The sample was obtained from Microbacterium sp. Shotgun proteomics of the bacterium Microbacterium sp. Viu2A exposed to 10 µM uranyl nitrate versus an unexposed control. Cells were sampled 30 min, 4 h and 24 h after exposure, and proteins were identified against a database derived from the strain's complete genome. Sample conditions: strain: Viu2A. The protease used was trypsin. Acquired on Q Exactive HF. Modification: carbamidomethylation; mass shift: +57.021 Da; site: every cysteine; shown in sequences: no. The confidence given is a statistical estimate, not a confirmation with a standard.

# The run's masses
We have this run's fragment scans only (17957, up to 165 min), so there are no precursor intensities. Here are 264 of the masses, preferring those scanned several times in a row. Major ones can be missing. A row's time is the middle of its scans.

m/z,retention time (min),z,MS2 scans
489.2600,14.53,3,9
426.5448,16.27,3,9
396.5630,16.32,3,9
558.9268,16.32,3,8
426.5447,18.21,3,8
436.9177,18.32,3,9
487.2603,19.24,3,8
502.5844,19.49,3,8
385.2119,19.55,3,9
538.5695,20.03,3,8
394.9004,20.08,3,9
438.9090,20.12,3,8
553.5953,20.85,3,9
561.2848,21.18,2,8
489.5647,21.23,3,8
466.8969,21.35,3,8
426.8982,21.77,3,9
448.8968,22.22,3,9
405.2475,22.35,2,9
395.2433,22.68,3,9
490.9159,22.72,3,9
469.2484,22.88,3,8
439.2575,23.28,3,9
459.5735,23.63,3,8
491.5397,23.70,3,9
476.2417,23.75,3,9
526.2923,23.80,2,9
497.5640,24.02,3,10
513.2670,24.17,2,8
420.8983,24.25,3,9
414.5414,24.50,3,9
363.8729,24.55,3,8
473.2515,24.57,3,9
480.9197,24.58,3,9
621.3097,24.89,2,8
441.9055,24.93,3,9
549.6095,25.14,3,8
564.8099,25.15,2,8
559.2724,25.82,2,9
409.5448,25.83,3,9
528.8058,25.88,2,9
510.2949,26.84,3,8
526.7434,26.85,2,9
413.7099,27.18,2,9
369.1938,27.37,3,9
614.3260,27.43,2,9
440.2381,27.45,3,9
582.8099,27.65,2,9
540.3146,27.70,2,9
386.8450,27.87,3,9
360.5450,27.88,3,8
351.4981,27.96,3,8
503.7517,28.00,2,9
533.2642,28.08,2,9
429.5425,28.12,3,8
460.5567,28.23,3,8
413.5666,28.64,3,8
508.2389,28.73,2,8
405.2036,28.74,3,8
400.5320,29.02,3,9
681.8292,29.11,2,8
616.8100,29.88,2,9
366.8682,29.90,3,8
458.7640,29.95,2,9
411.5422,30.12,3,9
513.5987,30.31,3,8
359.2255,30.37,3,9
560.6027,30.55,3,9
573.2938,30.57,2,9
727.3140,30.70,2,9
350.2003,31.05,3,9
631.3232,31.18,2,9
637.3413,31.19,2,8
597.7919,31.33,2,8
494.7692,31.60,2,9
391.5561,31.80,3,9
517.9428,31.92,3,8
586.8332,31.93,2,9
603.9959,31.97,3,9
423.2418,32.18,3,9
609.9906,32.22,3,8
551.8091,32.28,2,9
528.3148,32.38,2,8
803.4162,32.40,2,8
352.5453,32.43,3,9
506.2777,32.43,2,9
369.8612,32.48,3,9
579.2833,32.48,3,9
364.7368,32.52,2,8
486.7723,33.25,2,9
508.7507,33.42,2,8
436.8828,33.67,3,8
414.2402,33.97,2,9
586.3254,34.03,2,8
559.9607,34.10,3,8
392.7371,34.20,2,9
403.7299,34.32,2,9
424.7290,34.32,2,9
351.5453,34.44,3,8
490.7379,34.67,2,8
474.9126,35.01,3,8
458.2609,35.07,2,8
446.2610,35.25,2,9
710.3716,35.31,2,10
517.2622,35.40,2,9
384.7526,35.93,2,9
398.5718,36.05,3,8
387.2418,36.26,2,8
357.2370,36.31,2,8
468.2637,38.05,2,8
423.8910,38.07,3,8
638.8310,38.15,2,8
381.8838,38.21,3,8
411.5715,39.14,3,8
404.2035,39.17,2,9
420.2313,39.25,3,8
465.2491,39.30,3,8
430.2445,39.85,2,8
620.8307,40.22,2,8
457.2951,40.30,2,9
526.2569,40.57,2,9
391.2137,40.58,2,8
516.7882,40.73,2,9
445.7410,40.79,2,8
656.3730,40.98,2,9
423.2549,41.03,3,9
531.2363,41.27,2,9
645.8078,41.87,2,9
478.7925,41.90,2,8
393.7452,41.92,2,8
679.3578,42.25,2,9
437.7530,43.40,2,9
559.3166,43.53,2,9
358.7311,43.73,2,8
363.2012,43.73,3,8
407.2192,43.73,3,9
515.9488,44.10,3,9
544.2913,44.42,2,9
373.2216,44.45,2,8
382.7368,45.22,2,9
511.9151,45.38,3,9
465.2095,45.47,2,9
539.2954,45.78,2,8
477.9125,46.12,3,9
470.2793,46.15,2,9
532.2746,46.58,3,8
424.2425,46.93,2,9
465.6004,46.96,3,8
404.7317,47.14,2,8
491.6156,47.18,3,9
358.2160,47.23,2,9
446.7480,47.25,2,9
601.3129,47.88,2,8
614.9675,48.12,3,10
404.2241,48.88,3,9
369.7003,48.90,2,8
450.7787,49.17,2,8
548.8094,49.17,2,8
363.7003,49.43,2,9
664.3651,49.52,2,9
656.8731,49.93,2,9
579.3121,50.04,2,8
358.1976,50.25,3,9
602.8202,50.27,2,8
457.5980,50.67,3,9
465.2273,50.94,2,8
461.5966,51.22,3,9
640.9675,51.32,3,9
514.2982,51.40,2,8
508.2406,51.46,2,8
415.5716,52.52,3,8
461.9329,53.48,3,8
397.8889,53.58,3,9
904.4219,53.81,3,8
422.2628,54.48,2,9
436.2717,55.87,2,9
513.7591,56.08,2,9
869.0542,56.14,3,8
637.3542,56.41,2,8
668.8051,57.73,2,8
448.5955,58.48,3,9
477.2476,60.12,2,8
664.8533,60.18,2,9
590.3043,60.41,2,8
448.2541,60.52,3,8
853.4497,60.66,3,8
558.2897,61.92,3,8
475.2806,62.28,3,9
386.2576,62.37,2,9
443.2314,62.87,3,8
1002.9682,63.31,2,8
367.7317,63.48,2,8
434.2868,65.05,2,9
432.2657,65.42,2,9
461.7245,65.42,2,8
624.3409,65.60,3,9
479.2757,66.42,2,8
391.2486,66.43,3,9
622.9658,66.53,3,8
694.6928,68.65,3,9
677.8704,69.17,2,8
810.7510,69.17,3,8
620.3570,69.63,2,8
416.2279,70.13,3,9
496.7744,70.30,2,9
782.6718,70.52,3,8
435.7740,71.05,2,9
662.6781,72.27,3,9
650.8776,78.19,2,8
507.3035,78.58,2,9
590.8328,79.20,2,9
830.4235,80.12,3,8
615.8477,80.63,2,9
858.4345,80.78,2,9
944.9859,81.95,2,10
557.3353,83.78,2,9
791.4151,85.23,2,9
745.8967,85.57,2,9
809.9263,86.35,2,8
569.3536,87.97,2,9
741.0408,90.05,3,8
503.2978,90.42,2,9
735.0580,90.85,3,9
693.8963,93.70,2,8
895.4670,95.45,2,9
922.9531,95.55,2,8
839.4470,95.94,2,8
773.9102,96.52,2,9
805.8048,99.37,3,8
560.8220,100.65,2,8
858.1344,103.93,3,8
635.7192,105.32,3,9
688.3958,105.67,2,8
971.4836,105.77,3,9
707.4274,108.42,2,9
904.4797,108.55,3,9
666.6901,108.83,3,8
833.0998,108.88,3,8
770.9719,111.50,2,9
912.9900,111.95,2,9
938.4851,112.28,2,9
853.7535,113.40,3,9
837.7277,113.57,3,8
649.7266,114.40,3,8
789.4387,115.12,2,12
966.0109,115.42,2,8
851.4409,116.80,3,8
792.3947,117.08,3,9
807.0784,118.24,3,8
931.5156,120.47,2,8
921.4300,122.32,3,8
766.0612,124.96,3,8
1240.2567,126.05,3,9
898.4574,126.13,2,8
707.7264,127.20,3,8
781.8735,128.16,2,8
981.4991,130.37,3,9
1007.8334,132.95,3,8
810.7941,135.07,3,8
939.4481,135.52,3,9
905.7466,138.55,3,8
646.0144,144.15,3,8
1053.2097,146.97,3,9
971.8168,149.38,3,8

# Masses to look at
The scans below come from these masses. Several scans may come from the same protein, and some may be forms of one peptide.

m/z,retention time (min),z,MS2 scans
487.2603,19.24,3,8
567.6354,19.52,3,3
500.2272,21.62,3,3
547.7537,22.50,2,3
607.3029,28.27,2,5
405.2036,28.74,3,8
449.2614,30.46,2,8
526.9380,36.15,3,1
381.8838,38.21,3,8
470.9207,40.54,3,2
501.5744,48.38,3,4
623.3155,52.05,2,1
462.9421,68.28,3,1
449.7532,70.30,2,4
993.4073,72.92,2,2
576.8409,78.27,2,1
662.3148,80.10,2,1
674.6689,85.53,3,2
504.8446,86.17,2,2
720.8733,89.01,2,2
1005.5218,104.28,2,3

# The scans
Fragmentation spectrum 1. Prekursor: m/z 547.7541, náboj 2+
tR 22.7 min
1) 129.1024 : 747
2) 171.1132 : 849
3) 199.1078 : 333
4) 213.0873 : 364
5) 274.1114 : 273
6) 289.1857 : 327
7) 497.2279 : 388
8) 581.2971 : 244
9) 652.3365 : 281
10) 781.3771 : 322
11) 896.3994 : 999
Ions assigned:
y3 289.19
y5 581.30
y6 652.34
y7 781.38
y8 896.40
y9++ 497.23
b2 199.11
y1-H2O 129.10
a2 171.11
int(PD) 213.09
First choice: TPDEAYEAAK - confident

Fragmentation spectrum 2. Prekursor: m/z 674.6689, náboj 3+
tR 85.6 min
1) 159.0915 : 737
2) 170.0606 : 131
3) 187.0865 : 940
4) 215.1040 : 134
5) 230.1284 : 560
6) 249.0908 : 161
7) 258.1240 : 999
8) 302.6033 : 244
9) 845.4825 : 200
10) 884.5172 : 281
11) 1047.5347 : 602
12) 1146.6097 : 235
Ions assigned:
y8 845.48
y10 1047.53
y11 1146.61
b2 258.12
a2 230.13
int(VD) 215.10
imm. W 159.09
First choice: AWVDEFGAVSDKSGLGVER - possible

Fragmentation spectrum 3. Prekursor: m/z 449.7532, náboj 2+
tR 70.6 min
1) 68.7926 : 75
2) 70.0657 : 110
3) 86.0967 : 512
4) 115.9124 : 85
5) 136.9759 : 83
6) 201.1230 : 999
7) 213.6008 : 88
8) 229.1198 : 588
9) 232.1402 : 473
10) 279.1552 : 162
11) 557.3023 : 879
Ions assigned:
y2 232.14
y5 557.30
y5++ 279.16
b2 229.12
a2 201.12
imm. P 70.07
imm. L/I 86.10
First choice: DLLPIDGR - probable

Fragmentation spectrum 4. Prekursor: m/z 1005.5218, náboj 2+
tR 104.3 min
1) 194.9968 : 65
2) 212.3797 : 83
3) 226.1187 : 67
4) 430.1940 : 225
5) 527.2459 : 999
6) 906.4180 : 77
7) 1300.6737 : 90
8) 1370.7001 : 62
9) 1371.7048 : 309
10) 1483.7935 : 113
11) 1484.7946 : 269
Ions assigned:
y4 430.19
y5 527.25
b13 1370.70
b14 1483.79
int(PQ) 226.12
First choice: VGVYSFDHPIIAALPPQGE - possible

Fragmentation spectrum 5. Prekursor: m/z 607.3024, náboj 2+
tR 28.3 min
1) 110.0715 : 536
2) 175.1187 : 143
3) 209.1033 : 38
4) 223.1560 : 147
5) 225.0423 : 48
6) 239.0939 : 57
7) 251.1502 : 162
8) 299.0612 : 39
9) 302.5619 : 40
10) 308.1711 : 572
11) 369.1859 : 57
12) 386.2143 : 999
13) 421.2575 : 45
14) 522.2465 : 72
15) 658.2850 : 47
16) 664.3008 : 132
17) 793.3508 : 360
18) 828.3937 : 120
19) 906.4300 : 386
Ions assigned:
y1 175.12
y3 386.21
y5 664.30
y6 793.35
y7 906.43
y8++ 522.25
b3 308.17
b4 421.26
b7 828.39
y3-NH3 369.19
int(AH) 209.10
int(HI-CO) 223.16
int(HI) 251.15
imm. H 110.07
First choice: VAHIEYDPNR - confident

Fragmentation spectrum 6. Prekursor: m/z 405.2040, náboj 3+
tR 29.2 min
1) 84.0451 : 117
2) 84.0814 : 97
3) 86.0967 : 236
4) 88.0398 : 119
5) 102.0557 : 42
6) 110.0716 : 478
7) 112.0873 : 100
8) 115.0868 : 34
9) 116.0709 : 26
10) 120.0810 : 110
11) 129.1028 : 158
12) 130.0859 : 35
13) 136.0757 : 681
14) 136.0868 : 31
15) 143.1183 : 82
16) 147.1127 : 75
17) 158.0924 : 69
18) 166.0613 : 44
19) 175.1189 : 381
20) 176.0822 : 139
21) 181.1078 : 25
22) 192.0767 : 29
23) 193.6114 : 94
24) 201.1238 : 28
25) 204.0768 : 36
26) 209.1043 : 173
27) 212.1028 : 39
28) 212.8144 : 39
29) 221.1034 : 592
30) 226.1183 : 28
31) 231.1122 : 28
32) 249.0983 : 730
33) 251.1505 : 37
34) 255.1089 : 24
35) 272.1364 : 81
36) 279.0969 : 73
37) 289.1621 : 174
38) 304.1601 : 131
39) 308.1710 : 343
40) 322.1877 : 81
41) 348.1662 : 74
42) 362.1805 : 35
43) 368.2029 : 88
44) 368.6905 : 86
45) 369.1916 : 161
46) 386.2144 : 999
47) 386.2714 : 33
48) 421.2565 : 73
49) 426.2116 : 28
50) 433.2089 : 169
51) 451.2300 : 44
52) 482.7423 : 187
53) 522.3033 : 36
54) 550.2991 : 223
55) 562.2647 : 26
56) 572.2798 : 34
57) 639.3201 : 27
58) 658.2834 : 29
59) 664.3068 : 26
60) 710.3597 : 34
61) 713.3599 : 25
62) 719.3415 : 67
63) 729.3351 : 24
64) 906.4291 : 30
Same neutral mass as scan 5, in a different charge state. Recurring here: that scan's b3, b4, y1, y3, y5 and y7.
Ions assigned:
y1 175.12
y2 289.16
y3 386.21
y3++ 193.61
y5 664.31
y7 906.43
b3 308.17
b4 421.26
b5 550.30
b6 713.36
y1-NH3 158.09
y2-NH3 272.14
y3-H2O 368.20
y3-NH3 369.19
a2 143.12
a5 522.30
int(AH-CO) 181.11
int(AH) 209.10
int(PN) 212.10
int(HI) 251.15
int(YD) 279.10
int(AHI) 322.19
int(AHIE) 451.23
imm. E-H2O 84.05
imm. L/I 86.10
imm. D 88.04
imm. E 102.06
imm. H 110.07
imm. R-NH3 112.09
imm. Y 136.08
First choice: VAHIEYDPNR - confident

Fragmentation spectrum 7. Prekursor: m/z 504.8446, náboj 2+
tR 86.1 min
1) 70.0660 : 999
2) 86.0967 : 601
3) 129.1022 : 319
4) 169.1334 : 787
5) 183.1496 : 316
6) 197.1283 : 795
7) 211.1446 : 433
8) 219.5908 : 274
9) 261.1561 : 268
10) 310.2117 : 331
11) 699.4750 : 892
Ions assigned:
y2 261.16
y6 699.48
b2 211.14
b3 310.21
y1-H2O 129.10
a2 183.15
int(PV-CO) 169.13
int(PV) 197.13
imm. P 70.07
imm. L/I 86.10
First choice: LPVILLVNK - probable

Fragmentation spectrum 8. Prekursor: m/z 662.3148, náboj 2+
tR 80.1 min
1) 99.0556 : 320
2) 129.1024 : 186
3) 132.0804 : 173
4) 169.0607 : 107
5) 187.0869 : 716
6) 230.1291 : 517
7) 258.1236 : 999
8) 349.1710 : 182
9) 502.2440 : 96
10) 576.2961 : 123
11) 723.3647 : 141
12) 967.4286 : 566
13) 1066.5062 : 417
Ions assigned:
y3 349.17
y6 576.30
y7 723.36
y9 967.43
y10 1066.51
b2 258.12
y1-H2O 129.10
y5-NH3 502.24
a2 230.13
First choice: AWVDEFGAVSDK - probable

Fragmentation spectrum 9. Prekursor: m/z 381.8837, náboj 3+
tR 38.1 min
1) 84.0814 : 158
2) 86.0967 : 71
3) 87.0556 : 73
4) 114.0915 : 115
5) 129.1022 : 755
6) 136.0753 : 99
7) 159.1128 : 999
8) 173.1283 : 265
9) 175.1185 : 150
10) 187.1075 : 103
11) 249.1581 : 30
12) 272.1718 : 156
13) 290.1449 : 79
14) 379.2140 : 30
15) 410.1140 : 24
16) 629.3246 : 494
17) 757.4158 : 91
Ions assigned:
y1 175.12
y2 290.14
y5 629.32
y6 757.42
y6++ 379.21
b2 187.11
b5-H2O++ 249.16
a2 159.11
imm. K-NH3 84.08
imm. L/I 86.10
First choice: SVSIKPLEDR - confident

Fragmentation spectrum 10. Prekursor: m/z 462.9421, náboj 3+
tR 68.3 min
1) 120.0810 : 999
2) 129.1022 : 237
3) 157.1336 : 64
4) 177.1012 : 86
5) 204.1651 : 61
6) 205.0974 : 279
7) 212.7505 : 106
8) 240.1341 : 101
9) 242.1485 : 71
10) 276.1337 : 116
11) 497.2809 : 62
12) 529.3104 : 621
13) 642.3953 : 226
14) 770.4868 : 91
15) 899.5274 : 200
Ions assigned:
y5 529.31
y6 642.40
y7 770.49
y8 899.53
b2 205.10
b3 276.13
a2 177.10
int(GAI) 242.15
imm. F 120.08
First choice: FGAIVEKLPSGIR - confident

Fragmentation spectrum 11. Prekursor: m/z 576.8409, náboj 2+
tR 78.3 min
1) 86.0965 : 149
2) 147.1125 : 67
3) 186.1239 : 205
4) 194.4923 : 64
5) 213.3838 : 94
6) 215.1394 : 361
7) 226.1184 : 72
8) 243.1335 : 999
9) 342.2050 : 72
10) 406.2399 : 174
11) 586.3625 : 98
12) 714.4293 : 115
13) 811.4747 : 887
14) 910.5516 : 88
Ions assigned:
y5 586.36
y6 714.43
y7 811.47
y7++ 406.24
y8 910.55
b2 243.13
b3 342.21
a2 215.14
int(PQ) 226.12
imm. L/I 86.10
First choice: LEVPQLQGLR - probable

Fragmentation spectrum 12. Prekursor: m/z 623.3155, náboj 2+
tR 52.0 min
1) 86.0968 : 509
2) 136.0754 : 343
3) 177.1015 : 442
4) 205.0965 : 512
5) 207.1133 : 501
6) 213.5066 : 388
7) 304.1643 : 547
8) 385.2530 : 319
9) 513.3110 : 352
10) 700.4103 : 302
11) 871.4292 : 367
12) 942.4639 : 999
Ions assigned:
y3 385.25
y5 513.31
y8 871.43
y9 942.46
b2 205.10
b3 304.16
a2 177.10
imm. L/I 86.10
First choice: GFVAQDDGAPLR - probable

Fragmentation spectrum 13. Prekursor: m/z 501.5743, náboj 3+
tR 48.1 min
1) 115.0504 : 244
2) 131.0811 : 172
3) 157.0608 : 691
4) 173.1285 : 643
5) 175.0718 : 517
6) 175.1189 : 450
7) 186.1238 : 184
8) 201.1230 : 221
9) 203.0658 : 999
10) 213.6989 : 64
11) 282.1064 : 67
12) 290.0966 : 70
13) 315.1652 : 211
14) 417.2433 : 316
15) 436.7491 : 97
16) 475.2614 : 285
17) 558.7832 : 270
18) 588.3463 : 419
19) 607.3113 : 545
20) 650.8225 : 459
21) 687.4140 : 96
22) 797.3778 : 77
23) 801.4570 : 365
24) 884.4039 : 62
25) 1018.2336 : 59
Ions assigned:
y1 175.12
y3 417.24
y7++ 436.75
y9++ 558.78
y10++ 607.31
y11++ 650.82
b2 203.07
b3 290.10
a2 175.07
First choice: SDSPDEIRADIER - confident

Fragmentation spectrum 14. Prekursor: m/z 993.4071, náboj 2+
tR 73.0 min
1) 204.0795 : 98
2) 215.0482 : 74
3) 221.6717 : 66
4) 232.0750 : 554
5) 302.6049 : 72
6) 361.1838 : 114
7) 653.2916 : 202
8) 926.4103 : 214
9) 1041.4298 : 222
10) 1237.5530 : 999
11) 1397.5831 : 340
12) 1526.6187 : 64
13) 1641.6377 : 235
Ions assigned:
y3 361.18
y5 653.29
y7 926.41
y8 1041.43
y10 1237.55
y11 1397.58
y12 1526.62
y13 1641.64
b2 232.08
a2 204.08
First choice: ACIDECPVDCIYEGER - confident

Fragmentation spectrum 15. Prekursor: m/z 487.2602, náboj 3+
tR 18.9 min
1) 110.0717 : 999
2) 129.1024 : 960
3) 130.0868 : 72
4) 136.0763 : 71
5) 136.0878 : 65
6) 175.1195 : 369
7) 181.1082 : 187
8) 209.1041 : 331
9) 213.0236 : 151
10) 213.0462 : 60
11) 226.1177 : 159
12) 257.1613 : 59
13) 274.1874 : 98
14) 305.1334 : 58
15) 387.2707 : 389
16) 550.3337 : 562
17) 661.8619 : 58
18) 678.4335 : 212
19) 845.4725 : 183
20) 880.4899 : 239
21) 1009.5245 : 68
Ions assigned:
y1 175.12
y2 274.19
y3 387.27
y4 550.33
y5 678.43
y7 880.49
y8 1009.52
y11++ 661.86
b2 209.10
y2-NH3 257.16
b3-H2O 305.13
a2 181.11
imm. H 110.07
imm. Y 136.08
First choice: HANKESDKYIVR - confident

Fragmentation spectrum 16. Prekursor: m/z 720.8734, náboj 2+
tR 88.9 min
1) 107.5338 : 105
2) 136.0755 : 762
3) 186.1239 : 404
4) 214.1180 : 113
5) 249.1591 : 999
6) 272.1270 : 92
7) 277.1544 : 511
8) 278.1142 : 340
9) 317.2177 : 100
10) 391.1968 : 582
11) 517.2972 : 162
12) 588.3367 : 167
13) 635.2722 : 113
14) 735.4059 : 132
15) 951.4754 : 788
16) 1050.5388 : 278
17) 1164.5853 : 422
Ions assigned:
y3 317.22
y5 517.30
y6 588.34
y7 735.41
y9 951.48
y10 1050.54
y11 1164.59
b2 277.15
b3 391.20
a2 249.16
int(NV-CO) 186.12
int(NV) 214.12
int(YN) 278.11
imm. Y 136.08
First choice: LYNVSEFAAEVAK - confident

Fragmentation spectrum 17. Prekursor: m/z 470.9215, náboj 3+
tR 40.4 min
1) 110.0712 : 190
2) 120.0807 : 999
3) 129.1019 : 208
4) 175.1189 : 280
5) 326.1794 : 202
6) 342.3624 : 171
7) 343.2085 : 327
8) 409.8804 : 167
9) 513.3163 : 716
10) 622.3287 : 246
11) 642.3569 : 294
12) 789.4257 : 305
Ions assigned:
y1 175.12
y3 343.21
y5 513.32
y6 642.36
y7 789.43
b6 622.33
y3-NH3 326.18
imm. H 110.07
imm. F 120.08
First choice: AGEKVHFEGLPAR - probable

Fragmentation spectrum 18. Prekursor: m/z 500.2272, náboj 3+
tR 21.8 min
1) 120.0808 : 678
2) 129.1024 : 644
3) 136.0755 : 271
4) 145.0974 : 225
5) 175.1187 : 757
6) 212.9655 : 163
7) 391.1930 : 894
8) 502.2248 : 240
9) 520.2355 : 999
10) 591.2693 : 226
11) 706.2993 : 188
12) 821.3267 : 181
Ions assigned:
y1 175.12
y3 391.19
y4 520.24
y5 591.27
y6 706.30
y7 821.33
y4-H2O 502.22
a2 145.10
imm. F 120.08
First choice: ATKETFDDAESER - confident

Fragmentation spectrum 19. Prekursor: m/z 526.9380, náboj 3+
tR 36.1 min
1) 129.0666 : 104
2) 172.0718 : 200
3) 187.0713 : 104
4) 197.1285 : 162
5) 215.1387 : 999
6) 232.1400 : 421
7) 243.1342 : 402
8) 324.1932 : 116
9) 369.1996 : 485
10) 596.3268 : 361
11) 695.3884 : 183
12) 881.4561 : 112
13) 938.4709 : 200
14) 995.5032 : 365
Ions assigned:
y2 232.14
y3 369.20
y5 596.33
int(GGG) 172.07
First choice: DIVGNAGGGELNIHGR - possible

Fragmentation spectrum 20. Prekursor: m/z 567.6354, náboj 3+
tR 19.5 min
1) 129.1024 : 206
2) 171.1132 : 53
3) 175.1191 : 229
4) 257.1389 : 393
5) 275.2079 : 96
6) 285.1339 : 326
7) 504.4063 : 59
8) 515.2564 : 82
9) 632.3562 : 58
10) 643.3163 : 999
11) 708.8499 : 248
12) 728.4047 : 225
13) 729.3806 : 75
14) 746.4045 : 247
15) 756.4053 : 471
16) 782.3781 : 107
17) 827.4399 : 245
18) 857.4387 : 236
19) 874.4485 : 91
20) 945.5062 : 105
Ions assigned:
y2 275.21
y5 632.36
y6 746.40
y7 874.45
y8 945.51
b4 515.26
b6 643.32
b7 756.41
b8 827.44
y1-H2O 129.10
y6-H2O 728.40
y6-NH3 729.38
y7-NH3 857.44
b5-NH3++ 285.13
int(GL) 171.11
First choice: RQTEAGLAQNDEIKK - confident

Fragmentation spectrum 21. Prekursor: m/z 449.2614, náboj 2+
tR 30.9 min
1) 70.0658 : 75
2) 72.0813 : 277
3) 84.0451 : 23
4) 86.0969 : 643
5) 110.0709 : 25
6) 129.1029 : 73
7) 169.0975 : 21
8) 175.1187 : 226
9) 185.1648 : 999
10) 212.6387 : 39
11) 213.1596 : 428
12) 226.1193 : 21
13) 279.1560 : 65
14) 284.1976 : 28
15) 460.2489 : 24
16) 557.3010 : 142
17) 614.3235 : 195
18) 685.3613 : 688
Ions assigned:
y1 175.12
y4 460.25
y5 557.30
y5++ 279.16
y6 614.32
y7 685.36
b2 213.16
b3 284.20
a2 185.16
int(PA) 169.10
int(AGP) 226.12
imm. P 70.07
imm. V 72.08
imm. L/I 86.10
First choice: LVAGPAVDR - confident

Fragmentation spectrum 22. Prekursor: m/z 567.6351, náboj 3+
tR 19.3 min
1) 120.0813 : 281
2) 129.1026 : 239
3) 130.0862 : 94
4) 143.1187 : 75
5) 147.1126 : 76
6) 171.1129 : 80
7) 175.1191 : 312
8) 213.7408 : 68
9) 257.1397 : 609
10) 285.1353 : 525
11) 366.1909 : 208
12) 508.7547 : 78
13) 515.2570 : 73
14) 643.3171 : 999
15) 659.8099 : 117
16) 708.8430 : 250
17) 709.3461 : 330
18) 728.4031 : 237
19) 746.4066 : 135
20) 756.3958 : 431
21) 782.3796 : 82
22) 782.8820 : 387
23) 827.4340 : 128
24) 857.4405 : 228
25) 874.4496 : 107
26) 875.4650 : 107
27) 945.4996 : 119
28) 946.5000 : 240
Same precursor as scan 20 and at about the same time. The peaks in common include scan 20's b4, b6, b7, b8, y6, y7 and y8.
Ions assigned:
y1 147.11
y6 746.41
y7 874.45
y8 945.50
b4 515.26
b6 643.32
b7 756.40
b8 827.43
y1-H2O 129.10
y1-NH3 130.09
y6-H2O 728.40
y7-NH3 857.44
b5-NH3++ 285.14
int(GL-CO) 143.12
int(GL) 171.11
First choice: RQTEAGLAQNDEIKK - probable

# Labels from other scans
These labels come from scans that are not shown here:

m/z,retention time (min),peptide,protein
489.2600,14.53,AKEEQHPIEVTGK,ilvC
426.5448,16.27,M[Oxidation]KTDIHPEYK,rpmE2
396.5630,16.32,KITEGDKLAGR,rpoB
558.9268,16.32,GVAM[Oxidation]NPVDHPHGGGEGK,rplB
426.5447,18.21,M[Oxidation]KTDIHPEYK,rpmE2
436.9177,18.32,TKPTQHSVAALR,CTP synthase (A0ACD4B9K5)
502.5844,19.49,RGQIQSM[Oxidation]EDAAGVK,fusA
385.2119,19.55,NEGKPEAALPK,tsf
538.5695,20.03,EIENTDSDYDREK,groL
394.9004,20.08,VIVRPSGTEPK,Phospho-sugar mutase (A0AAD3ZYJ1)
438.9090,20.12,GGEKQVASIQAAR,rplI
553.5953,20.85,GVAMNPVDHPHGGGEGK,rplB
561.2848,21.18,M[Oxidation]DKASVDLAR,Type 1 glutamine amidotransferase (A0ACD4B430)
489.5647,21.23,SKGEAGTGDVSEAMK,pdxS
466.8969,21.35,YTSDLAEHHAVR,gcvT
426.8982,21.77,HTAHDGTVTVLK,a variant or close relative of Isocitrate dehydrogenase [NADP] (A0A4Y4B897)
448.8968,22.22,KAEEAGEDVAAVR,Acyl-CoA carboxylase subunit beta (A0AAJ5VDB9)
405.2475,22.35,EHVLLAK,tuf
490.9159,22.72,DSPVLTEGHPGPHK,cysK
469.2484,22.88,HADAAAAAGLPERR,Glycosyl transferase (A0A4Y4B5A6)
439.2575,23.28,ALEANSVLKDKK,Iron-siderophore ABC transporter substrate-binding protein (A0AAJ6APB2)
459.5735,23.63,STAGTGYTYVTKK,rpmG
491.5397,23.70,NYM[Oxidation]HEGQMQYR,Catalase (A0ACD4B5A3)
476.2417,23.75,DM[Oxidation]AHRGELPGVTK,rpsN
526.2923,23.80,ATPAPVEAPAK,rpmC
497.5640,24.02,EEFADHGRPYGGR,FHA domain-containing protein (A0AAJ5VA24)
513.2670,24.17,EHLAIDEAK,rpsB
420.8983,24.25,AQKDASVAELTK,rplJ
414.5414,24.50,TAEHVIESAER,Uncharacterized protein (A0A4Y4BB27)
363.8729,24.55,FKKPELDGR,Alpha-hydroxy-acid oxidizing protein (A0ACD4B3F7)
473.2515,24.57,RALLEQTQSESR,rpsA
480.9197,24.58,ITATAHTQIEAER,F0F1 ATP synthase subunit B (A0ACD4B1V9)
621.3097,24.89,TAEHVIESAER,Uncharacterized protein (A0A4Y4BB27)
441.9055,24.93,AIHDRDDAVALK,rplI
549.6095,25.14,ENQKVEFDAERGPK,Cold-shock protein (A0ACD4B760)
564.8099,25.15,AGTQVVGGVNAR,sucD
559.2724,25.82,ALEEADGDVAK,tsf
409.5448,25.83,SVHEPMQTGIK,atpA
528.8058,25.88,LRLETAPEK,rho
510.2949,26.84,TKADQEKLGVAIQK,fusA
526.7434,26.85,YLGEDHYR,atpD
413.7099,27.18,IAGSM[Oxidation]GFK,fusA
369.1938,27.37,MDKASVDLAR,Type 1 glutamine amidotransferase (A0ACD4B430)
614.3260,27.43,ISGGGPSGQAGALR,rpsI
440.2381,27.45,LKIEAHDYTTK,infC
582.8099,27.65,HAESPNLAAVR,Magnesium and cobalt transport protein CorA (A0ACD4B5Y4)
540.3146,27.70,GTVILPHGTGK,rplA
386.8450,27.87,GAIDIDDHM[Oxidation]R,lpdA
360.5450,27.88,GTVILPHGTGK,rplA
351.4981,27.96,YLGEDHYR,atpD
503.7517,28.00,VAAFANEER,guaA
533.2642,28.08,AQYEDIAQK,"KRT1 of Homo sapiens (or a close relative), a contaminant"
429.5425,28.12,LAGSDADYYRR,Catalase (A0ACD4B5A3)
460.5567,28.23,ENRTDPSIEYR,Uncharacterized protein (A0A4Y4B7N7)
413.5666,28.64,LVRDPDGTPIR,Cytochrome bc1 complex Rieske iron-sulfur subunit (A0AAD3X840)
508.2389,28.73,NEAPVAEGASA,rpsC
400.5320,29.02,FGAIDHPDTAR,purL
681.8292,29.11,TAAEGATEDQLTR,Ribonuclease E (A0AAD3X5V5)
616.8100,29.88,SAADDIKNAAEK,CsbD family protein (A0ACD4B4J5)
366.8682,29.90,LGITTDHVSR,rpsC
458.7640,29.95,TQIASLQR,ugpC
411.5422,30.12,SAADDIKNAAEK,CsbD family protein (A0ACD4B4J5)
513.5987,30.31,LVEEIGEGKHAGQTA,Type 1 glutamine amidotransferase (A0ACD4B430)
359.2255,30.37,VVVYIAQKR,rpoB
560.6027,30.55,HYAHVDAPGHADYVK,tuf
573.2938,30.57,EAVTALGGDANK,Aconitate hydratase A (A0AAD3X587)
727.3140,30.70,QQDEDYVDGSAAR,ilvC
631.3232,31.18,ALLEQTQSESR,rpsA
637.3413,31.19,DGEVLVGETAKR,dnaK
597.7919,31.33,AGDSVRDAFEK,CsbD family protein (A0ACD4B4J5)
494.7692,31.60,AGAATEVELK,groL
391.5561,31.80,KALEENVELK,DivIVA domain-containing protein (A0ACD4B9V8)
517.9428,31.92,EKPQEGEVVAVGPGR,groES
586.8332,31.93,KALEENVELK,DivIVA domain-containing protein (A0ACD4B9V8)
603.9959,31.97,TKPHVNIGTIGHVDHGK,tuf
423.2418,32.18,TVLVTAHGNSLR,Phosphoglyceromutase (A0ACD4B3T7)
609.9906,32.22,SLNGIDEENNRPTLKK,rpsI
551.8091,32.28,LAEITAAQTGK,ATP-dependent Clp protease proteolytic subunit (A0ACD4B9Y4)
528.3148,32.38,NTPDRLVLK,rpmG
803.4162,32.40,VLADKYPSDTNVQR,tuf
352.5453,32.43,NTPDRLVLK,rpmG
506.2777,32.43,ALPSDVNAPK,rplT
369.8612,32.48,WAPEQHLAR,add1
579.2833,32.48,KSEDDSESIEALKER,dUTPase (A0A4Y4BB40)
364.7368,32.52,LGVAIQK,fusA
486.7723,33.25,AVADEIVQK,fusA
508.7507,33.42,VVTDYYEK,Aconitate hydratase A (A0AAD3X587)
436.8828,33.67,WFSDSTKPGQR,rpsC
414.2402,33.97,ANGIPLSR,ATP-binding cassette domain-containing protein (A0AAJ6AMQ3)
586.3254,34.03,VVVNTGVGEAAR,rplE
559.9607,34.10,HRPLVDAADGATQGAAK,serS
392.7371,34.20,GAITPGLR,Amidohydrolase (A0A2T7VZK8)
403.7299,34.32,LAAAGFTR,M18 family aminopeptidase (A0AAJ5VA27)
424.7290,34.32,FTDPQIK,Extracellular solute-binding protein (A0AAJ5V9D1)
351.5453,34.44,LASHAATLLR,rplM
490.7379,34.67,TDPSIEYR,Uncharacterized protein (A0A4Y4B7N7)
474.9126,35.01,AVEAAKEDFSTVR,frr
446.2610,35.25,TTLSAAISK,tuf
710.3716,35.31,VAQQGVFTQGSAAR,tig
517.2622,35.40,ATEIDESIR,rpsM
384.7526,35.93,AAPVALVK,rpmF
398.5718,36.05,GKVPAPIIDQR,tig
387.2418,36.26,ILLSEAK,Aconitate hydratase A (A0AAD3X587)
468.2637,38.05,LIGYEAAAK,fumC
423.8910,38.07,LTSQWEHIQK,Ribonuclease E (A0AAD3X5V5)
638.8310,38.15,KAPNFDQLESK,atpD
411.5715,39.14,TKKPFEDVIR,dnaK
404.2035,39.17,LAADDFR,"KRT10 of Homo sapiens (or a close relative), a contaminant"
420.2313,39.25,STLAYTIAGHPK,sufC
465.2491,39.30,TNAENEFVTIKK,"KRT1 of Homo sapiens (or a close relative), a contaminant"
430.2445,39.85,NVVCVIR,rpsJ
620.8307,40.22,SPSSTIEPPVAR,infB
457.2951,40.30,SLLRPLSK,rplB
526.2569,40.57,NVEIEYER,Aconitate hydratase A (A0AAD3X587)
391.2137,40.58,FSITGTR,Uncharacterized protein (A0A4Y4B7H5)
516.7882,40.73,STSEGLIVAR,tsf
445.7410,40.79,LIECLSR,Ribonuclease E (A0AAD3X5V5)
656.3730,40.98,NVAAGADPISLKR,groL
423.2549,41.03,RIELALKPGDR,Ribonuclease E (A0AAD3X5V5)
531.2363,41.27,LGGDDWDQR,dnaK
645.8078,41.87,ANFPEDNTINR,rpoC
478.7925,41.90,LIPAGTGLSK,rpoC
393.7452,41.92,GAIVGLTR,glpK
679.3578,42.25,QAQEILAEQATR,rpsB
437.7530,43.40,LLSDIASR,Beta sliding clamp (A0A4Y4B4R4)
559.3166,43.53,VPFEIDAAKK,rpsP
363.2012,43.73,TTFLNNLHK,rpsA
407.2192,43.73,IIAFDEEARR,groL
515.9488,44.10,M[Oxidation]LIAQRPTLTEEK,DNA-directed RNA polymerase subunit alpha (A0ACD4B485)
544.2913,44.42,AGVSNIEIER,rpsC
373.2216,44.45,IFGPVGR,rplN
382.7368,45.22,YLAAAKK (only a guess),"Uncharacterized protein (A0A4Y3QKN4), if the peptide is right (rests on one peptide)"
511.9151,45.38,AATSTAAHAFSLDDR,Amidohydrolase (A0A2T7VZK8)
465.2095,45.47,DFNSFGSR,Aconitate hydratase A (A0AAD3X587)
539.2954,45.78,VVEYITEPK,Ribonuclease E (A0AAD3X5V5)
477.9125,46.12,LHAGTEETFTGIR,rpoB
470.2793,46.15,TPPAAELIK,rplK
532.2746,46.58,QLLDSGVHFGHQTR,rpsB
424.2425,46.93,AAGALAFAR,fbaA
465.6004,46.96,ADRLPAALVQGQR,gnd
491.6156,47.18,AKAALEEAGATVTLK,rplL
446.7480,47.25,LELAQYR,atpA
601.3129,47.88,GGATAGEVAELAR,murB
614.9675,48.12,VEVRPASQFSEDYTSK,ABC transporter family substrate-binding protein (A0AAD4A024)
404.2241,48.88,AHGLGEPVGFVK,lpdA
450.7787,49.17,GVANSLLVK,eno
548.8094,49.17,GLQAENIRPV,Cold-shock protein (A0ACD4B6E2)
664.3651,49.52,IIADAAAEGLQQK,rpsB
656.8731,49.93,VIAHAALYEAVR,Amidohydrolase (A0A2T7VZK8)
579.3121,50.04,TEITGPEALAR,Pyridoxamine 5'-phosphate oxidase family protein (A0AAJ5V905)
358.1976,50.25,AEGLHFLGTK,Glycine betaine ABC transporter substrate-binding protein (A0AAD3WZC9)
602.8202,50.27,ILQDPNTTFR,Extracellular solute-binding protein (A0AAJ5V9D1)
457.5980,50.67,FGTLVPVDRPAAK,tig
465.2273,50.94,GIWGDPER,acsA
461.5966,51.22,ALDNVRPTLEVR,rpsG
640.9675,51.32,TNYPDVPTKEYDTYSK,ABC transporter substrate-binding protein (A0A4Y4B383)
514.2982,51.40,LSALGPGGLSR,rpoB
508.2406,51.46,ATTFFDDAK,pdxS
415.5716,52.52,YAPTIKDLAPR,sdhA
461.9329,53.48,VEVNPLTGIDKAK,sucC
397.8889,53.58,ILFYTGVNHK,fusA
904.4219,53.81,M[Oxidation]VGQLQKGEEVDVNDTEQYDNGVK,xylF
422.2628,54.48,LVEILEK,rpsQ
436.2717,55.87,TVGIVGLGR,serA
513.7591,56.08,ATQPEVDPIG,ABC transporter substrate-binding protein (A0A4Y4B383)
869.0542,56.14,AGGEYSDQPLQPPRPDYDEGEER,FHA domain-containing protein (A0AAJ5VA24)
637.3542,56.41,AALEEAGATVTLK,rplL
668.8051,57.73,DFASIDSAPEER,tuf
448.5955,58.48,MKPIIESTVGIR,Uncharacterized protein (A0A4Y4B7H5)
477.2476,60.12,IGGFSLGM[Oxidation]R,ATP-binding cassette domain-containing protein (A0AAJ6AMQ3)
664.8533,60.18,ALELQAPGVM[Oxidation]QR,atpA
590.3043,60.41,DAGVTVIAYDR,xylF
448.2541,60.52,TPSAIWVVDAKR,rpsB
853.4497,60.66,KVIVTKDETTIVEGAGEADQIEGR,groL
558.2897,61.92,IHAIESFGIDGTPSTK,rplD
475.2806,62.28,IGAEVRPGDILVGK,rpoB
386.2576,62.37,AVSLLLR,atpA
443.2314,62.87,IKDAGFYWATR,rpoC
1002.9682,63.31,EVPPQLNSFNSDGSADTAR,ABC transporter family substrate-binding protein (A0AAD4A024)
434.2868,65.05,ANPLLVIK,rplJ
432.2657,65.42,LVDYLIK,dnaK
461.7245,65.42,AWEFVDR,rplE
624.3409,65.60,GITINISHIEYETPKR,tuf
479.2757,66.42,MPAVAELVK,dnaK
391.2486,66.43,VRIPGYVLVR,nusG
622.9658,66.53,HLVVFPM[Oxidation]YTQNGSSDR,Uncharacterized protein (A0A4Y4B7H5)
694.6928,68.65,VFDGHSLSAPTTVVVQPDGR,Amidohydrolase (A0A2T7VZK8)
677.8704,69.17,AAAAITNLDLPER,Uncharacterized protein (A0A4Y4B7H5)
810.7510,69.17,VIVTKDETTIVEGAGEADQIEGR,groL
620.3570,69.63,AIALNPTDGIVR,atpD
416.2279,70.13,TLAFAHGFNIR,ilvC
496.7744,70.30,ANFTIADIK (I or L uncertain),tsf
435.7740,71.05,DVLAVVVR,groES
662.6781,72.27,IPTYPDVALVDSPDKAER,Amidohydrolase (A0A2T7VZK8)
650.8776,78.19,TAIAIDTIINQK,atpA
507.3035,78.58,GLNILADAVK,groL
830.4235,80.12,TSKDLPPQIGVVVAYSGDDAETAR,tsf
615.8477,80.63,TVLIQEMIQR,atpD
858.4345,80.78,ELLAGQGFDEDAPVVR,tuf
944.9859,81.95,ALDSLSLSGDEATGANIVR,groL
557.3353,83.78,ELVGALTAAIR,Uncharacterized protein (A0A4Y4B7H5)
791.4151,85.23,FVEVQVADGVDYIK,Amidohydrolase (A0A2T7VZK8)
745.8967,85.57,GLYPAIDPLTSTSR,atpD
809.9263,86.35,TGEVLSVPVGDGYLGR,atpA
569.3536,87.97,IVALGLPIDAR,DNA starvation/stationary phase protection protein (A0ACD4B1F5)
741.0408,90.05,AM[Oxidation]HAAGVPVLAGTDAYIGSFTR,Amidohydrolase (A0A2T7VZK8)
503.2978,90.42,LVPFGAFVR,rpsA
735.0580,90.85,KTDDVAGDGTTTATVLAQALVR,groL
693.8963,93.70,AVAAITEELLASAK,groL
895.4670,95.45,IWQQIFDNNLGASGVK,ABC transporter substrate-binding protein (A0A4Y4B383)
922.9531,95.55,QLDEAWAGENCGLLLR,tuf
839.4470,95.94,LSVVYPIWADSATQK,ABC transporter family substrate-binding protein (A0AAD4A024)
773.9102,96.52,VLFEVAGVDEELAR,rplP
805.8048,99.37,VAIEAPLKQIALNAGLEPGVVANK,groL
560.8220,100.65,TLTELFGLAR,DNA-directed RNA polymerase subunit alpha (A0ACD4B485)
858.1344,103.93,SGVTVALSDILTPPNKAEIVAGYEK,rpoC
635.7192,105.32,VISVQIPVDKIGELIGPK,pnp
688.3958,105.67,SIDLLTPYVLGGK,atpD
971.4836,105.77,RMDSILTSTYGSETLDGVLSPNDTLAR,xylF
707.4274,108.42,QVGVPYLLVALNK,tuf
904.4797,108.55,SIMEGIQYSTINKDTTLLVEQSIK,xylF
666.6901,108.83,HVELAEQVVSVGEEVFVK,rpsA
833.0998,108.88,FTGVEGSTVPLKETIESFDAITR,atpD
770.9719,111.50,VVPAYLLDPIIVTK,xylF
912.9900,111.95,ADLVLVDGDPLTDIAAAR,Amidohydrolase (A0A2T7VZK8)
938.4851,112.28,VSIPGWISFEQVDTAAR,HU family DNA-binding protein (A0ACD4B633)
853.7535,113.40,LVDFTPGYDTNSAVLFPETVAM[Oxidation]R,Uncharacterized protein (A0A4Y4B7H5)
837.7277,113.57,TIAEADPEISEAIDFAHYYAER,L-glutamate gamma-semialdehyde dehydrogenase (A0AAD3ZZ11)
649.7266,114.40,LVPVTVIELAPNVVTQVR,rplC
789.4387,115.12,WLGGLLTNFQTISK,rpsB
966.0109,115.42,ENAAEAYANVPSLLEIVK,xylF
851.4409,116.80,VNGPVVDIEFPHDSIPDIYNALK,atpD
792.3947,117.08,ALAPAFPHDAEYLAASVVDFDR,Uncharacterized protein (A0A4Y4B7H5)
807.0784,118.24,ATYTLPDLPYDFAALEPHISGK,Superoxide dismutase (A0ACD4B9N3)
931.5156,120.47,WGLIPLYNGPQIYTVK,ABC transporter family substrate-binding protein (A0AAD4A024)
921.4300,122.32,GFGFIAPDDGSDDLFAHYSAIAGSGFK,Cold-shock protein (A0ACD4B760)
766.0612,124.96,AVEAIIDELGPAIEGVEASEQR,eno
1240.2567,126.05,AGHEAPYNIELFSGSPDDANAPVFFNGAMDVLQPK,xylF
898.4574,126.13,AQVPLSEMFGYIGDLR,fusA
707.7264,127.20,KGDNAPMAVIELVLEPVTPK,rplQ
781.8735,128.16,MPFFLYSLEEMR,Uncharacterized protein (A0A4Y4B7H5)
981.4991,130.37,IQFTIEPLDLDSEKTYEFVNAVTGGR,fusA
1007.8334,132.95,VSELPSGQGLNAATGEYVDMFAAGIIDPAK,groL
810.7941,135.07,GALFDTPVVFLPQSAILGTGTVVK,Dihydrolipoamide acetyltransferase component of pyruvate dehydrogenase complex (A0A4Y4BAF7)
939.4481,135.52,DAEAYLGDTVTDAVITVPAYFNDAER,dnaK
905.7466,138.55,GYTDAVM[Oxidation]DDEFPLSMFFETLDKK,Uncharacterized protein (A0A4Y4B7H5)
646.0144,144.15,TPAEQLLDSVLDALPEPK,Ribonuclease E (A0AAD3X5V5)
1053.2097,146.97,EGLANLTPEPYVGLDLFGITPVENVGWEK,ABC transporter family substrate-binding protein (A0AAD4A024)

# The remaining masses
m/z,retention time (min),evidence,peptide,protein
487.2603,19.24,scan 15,HANKESDKYIVR,rplB
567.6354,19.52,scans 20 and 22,RQTEAGLAQNDEIKK,Magnesium and cobalt transport protein CorA (A0ACD4B5Y4)
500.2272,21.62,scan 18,ATKETFDDAESER,Aspartate aminotransferase family protein (A0A4Y4B4I8)
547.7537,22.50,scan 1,TPDEAYEAAK,sucC
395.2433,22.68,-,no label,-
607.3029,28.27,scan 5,VAHIEYDPNR,rplB
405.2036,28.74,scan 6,VAHIEYDPNR,rplB
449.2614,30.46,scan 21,LVAGPAVDR,L-glutamate gamma-semialdehyde dehydrogenase (A0AAD3ZZ11)
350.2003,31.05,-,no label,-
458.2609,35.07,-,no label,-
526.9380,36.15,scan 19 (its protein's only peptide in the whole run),DIVGNAGGGELNIHGR (uncertain),"DUF2188 domain-containing protein (A0A147F595), if the peptide is right (rests on one peptide)"
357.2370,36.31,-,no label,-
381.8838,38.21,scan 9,SVSIKPLEDR,groES
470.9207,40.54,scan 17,AGEKVHFEGLPAR,hutU
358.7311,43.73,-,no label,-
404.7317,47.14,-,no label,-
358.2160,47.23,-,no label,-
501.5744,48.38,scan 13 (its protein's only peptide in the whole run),SDSPDEIRADIER,DUF3618 domain-containing protein (A0A4Y4BD85) (rests on one peptide)
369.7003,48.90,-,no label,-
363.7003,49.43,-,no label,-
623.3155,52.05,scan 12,GFVAQDDGAPLR,anthranilate synthase (A0AAJ5SHN7)
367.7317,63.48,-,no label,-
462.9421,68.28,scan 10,FGAIVEKLPSGIR,murA
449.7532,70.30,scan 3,DLLPIDGR,phosphoserine transaminase (A0AAD3ZZJ2)
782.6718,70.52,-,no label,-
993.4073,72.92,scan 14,ACIDECPVDCIYEGER,Ferredoxin family protein (A0ACD4B2L4)
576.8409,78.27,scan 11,LEVPQLQGLR,pgi
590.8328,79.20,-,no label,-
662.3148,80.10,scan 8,AWVDEFGAVSDK,L-glutamate gamma-semialdehyde dehydrogenase (A0AAD3ZZ11)
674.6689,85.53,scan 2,AWVDEFGAVSDKSGLGVER (uncertain),"L-glutamate gamma-semialdehyde dehydrogenase (A0AAD3ZZ11), if the peptide is right"
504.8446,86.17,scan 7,LPVILLVNK,typA
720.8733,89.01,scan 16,LYNVSEFAAEVAK,SDR family NAD(P)-dependent oxidoreductase (A0AAD4A0A2)
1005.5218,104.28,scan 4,VGVYSFDHPIIAALPPQGE (uncertain),"Ferredoxin family protein (A0ACD4B2L4), if the peptide is right"
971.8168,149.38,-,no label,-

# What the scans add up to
- Scans 5, 6 and 15: 2 peptides of 50S ribosomal protein L2 (rplB, A0ACD4B3S3, Microbacterium maritypicum). These scans cover residues 79-88 and 259-270 of its 279 residues.
- Scans 8 and 21: 2 peptides of L-glutamate gamma-semialdehyde dehydrogenase (F6W70_01005, A0AAD3ZZ11, Microbacterium maritypicum). These scans cover residues 690-698 and 995-1006 of its 1156 residues. Scan 2 may belong here too.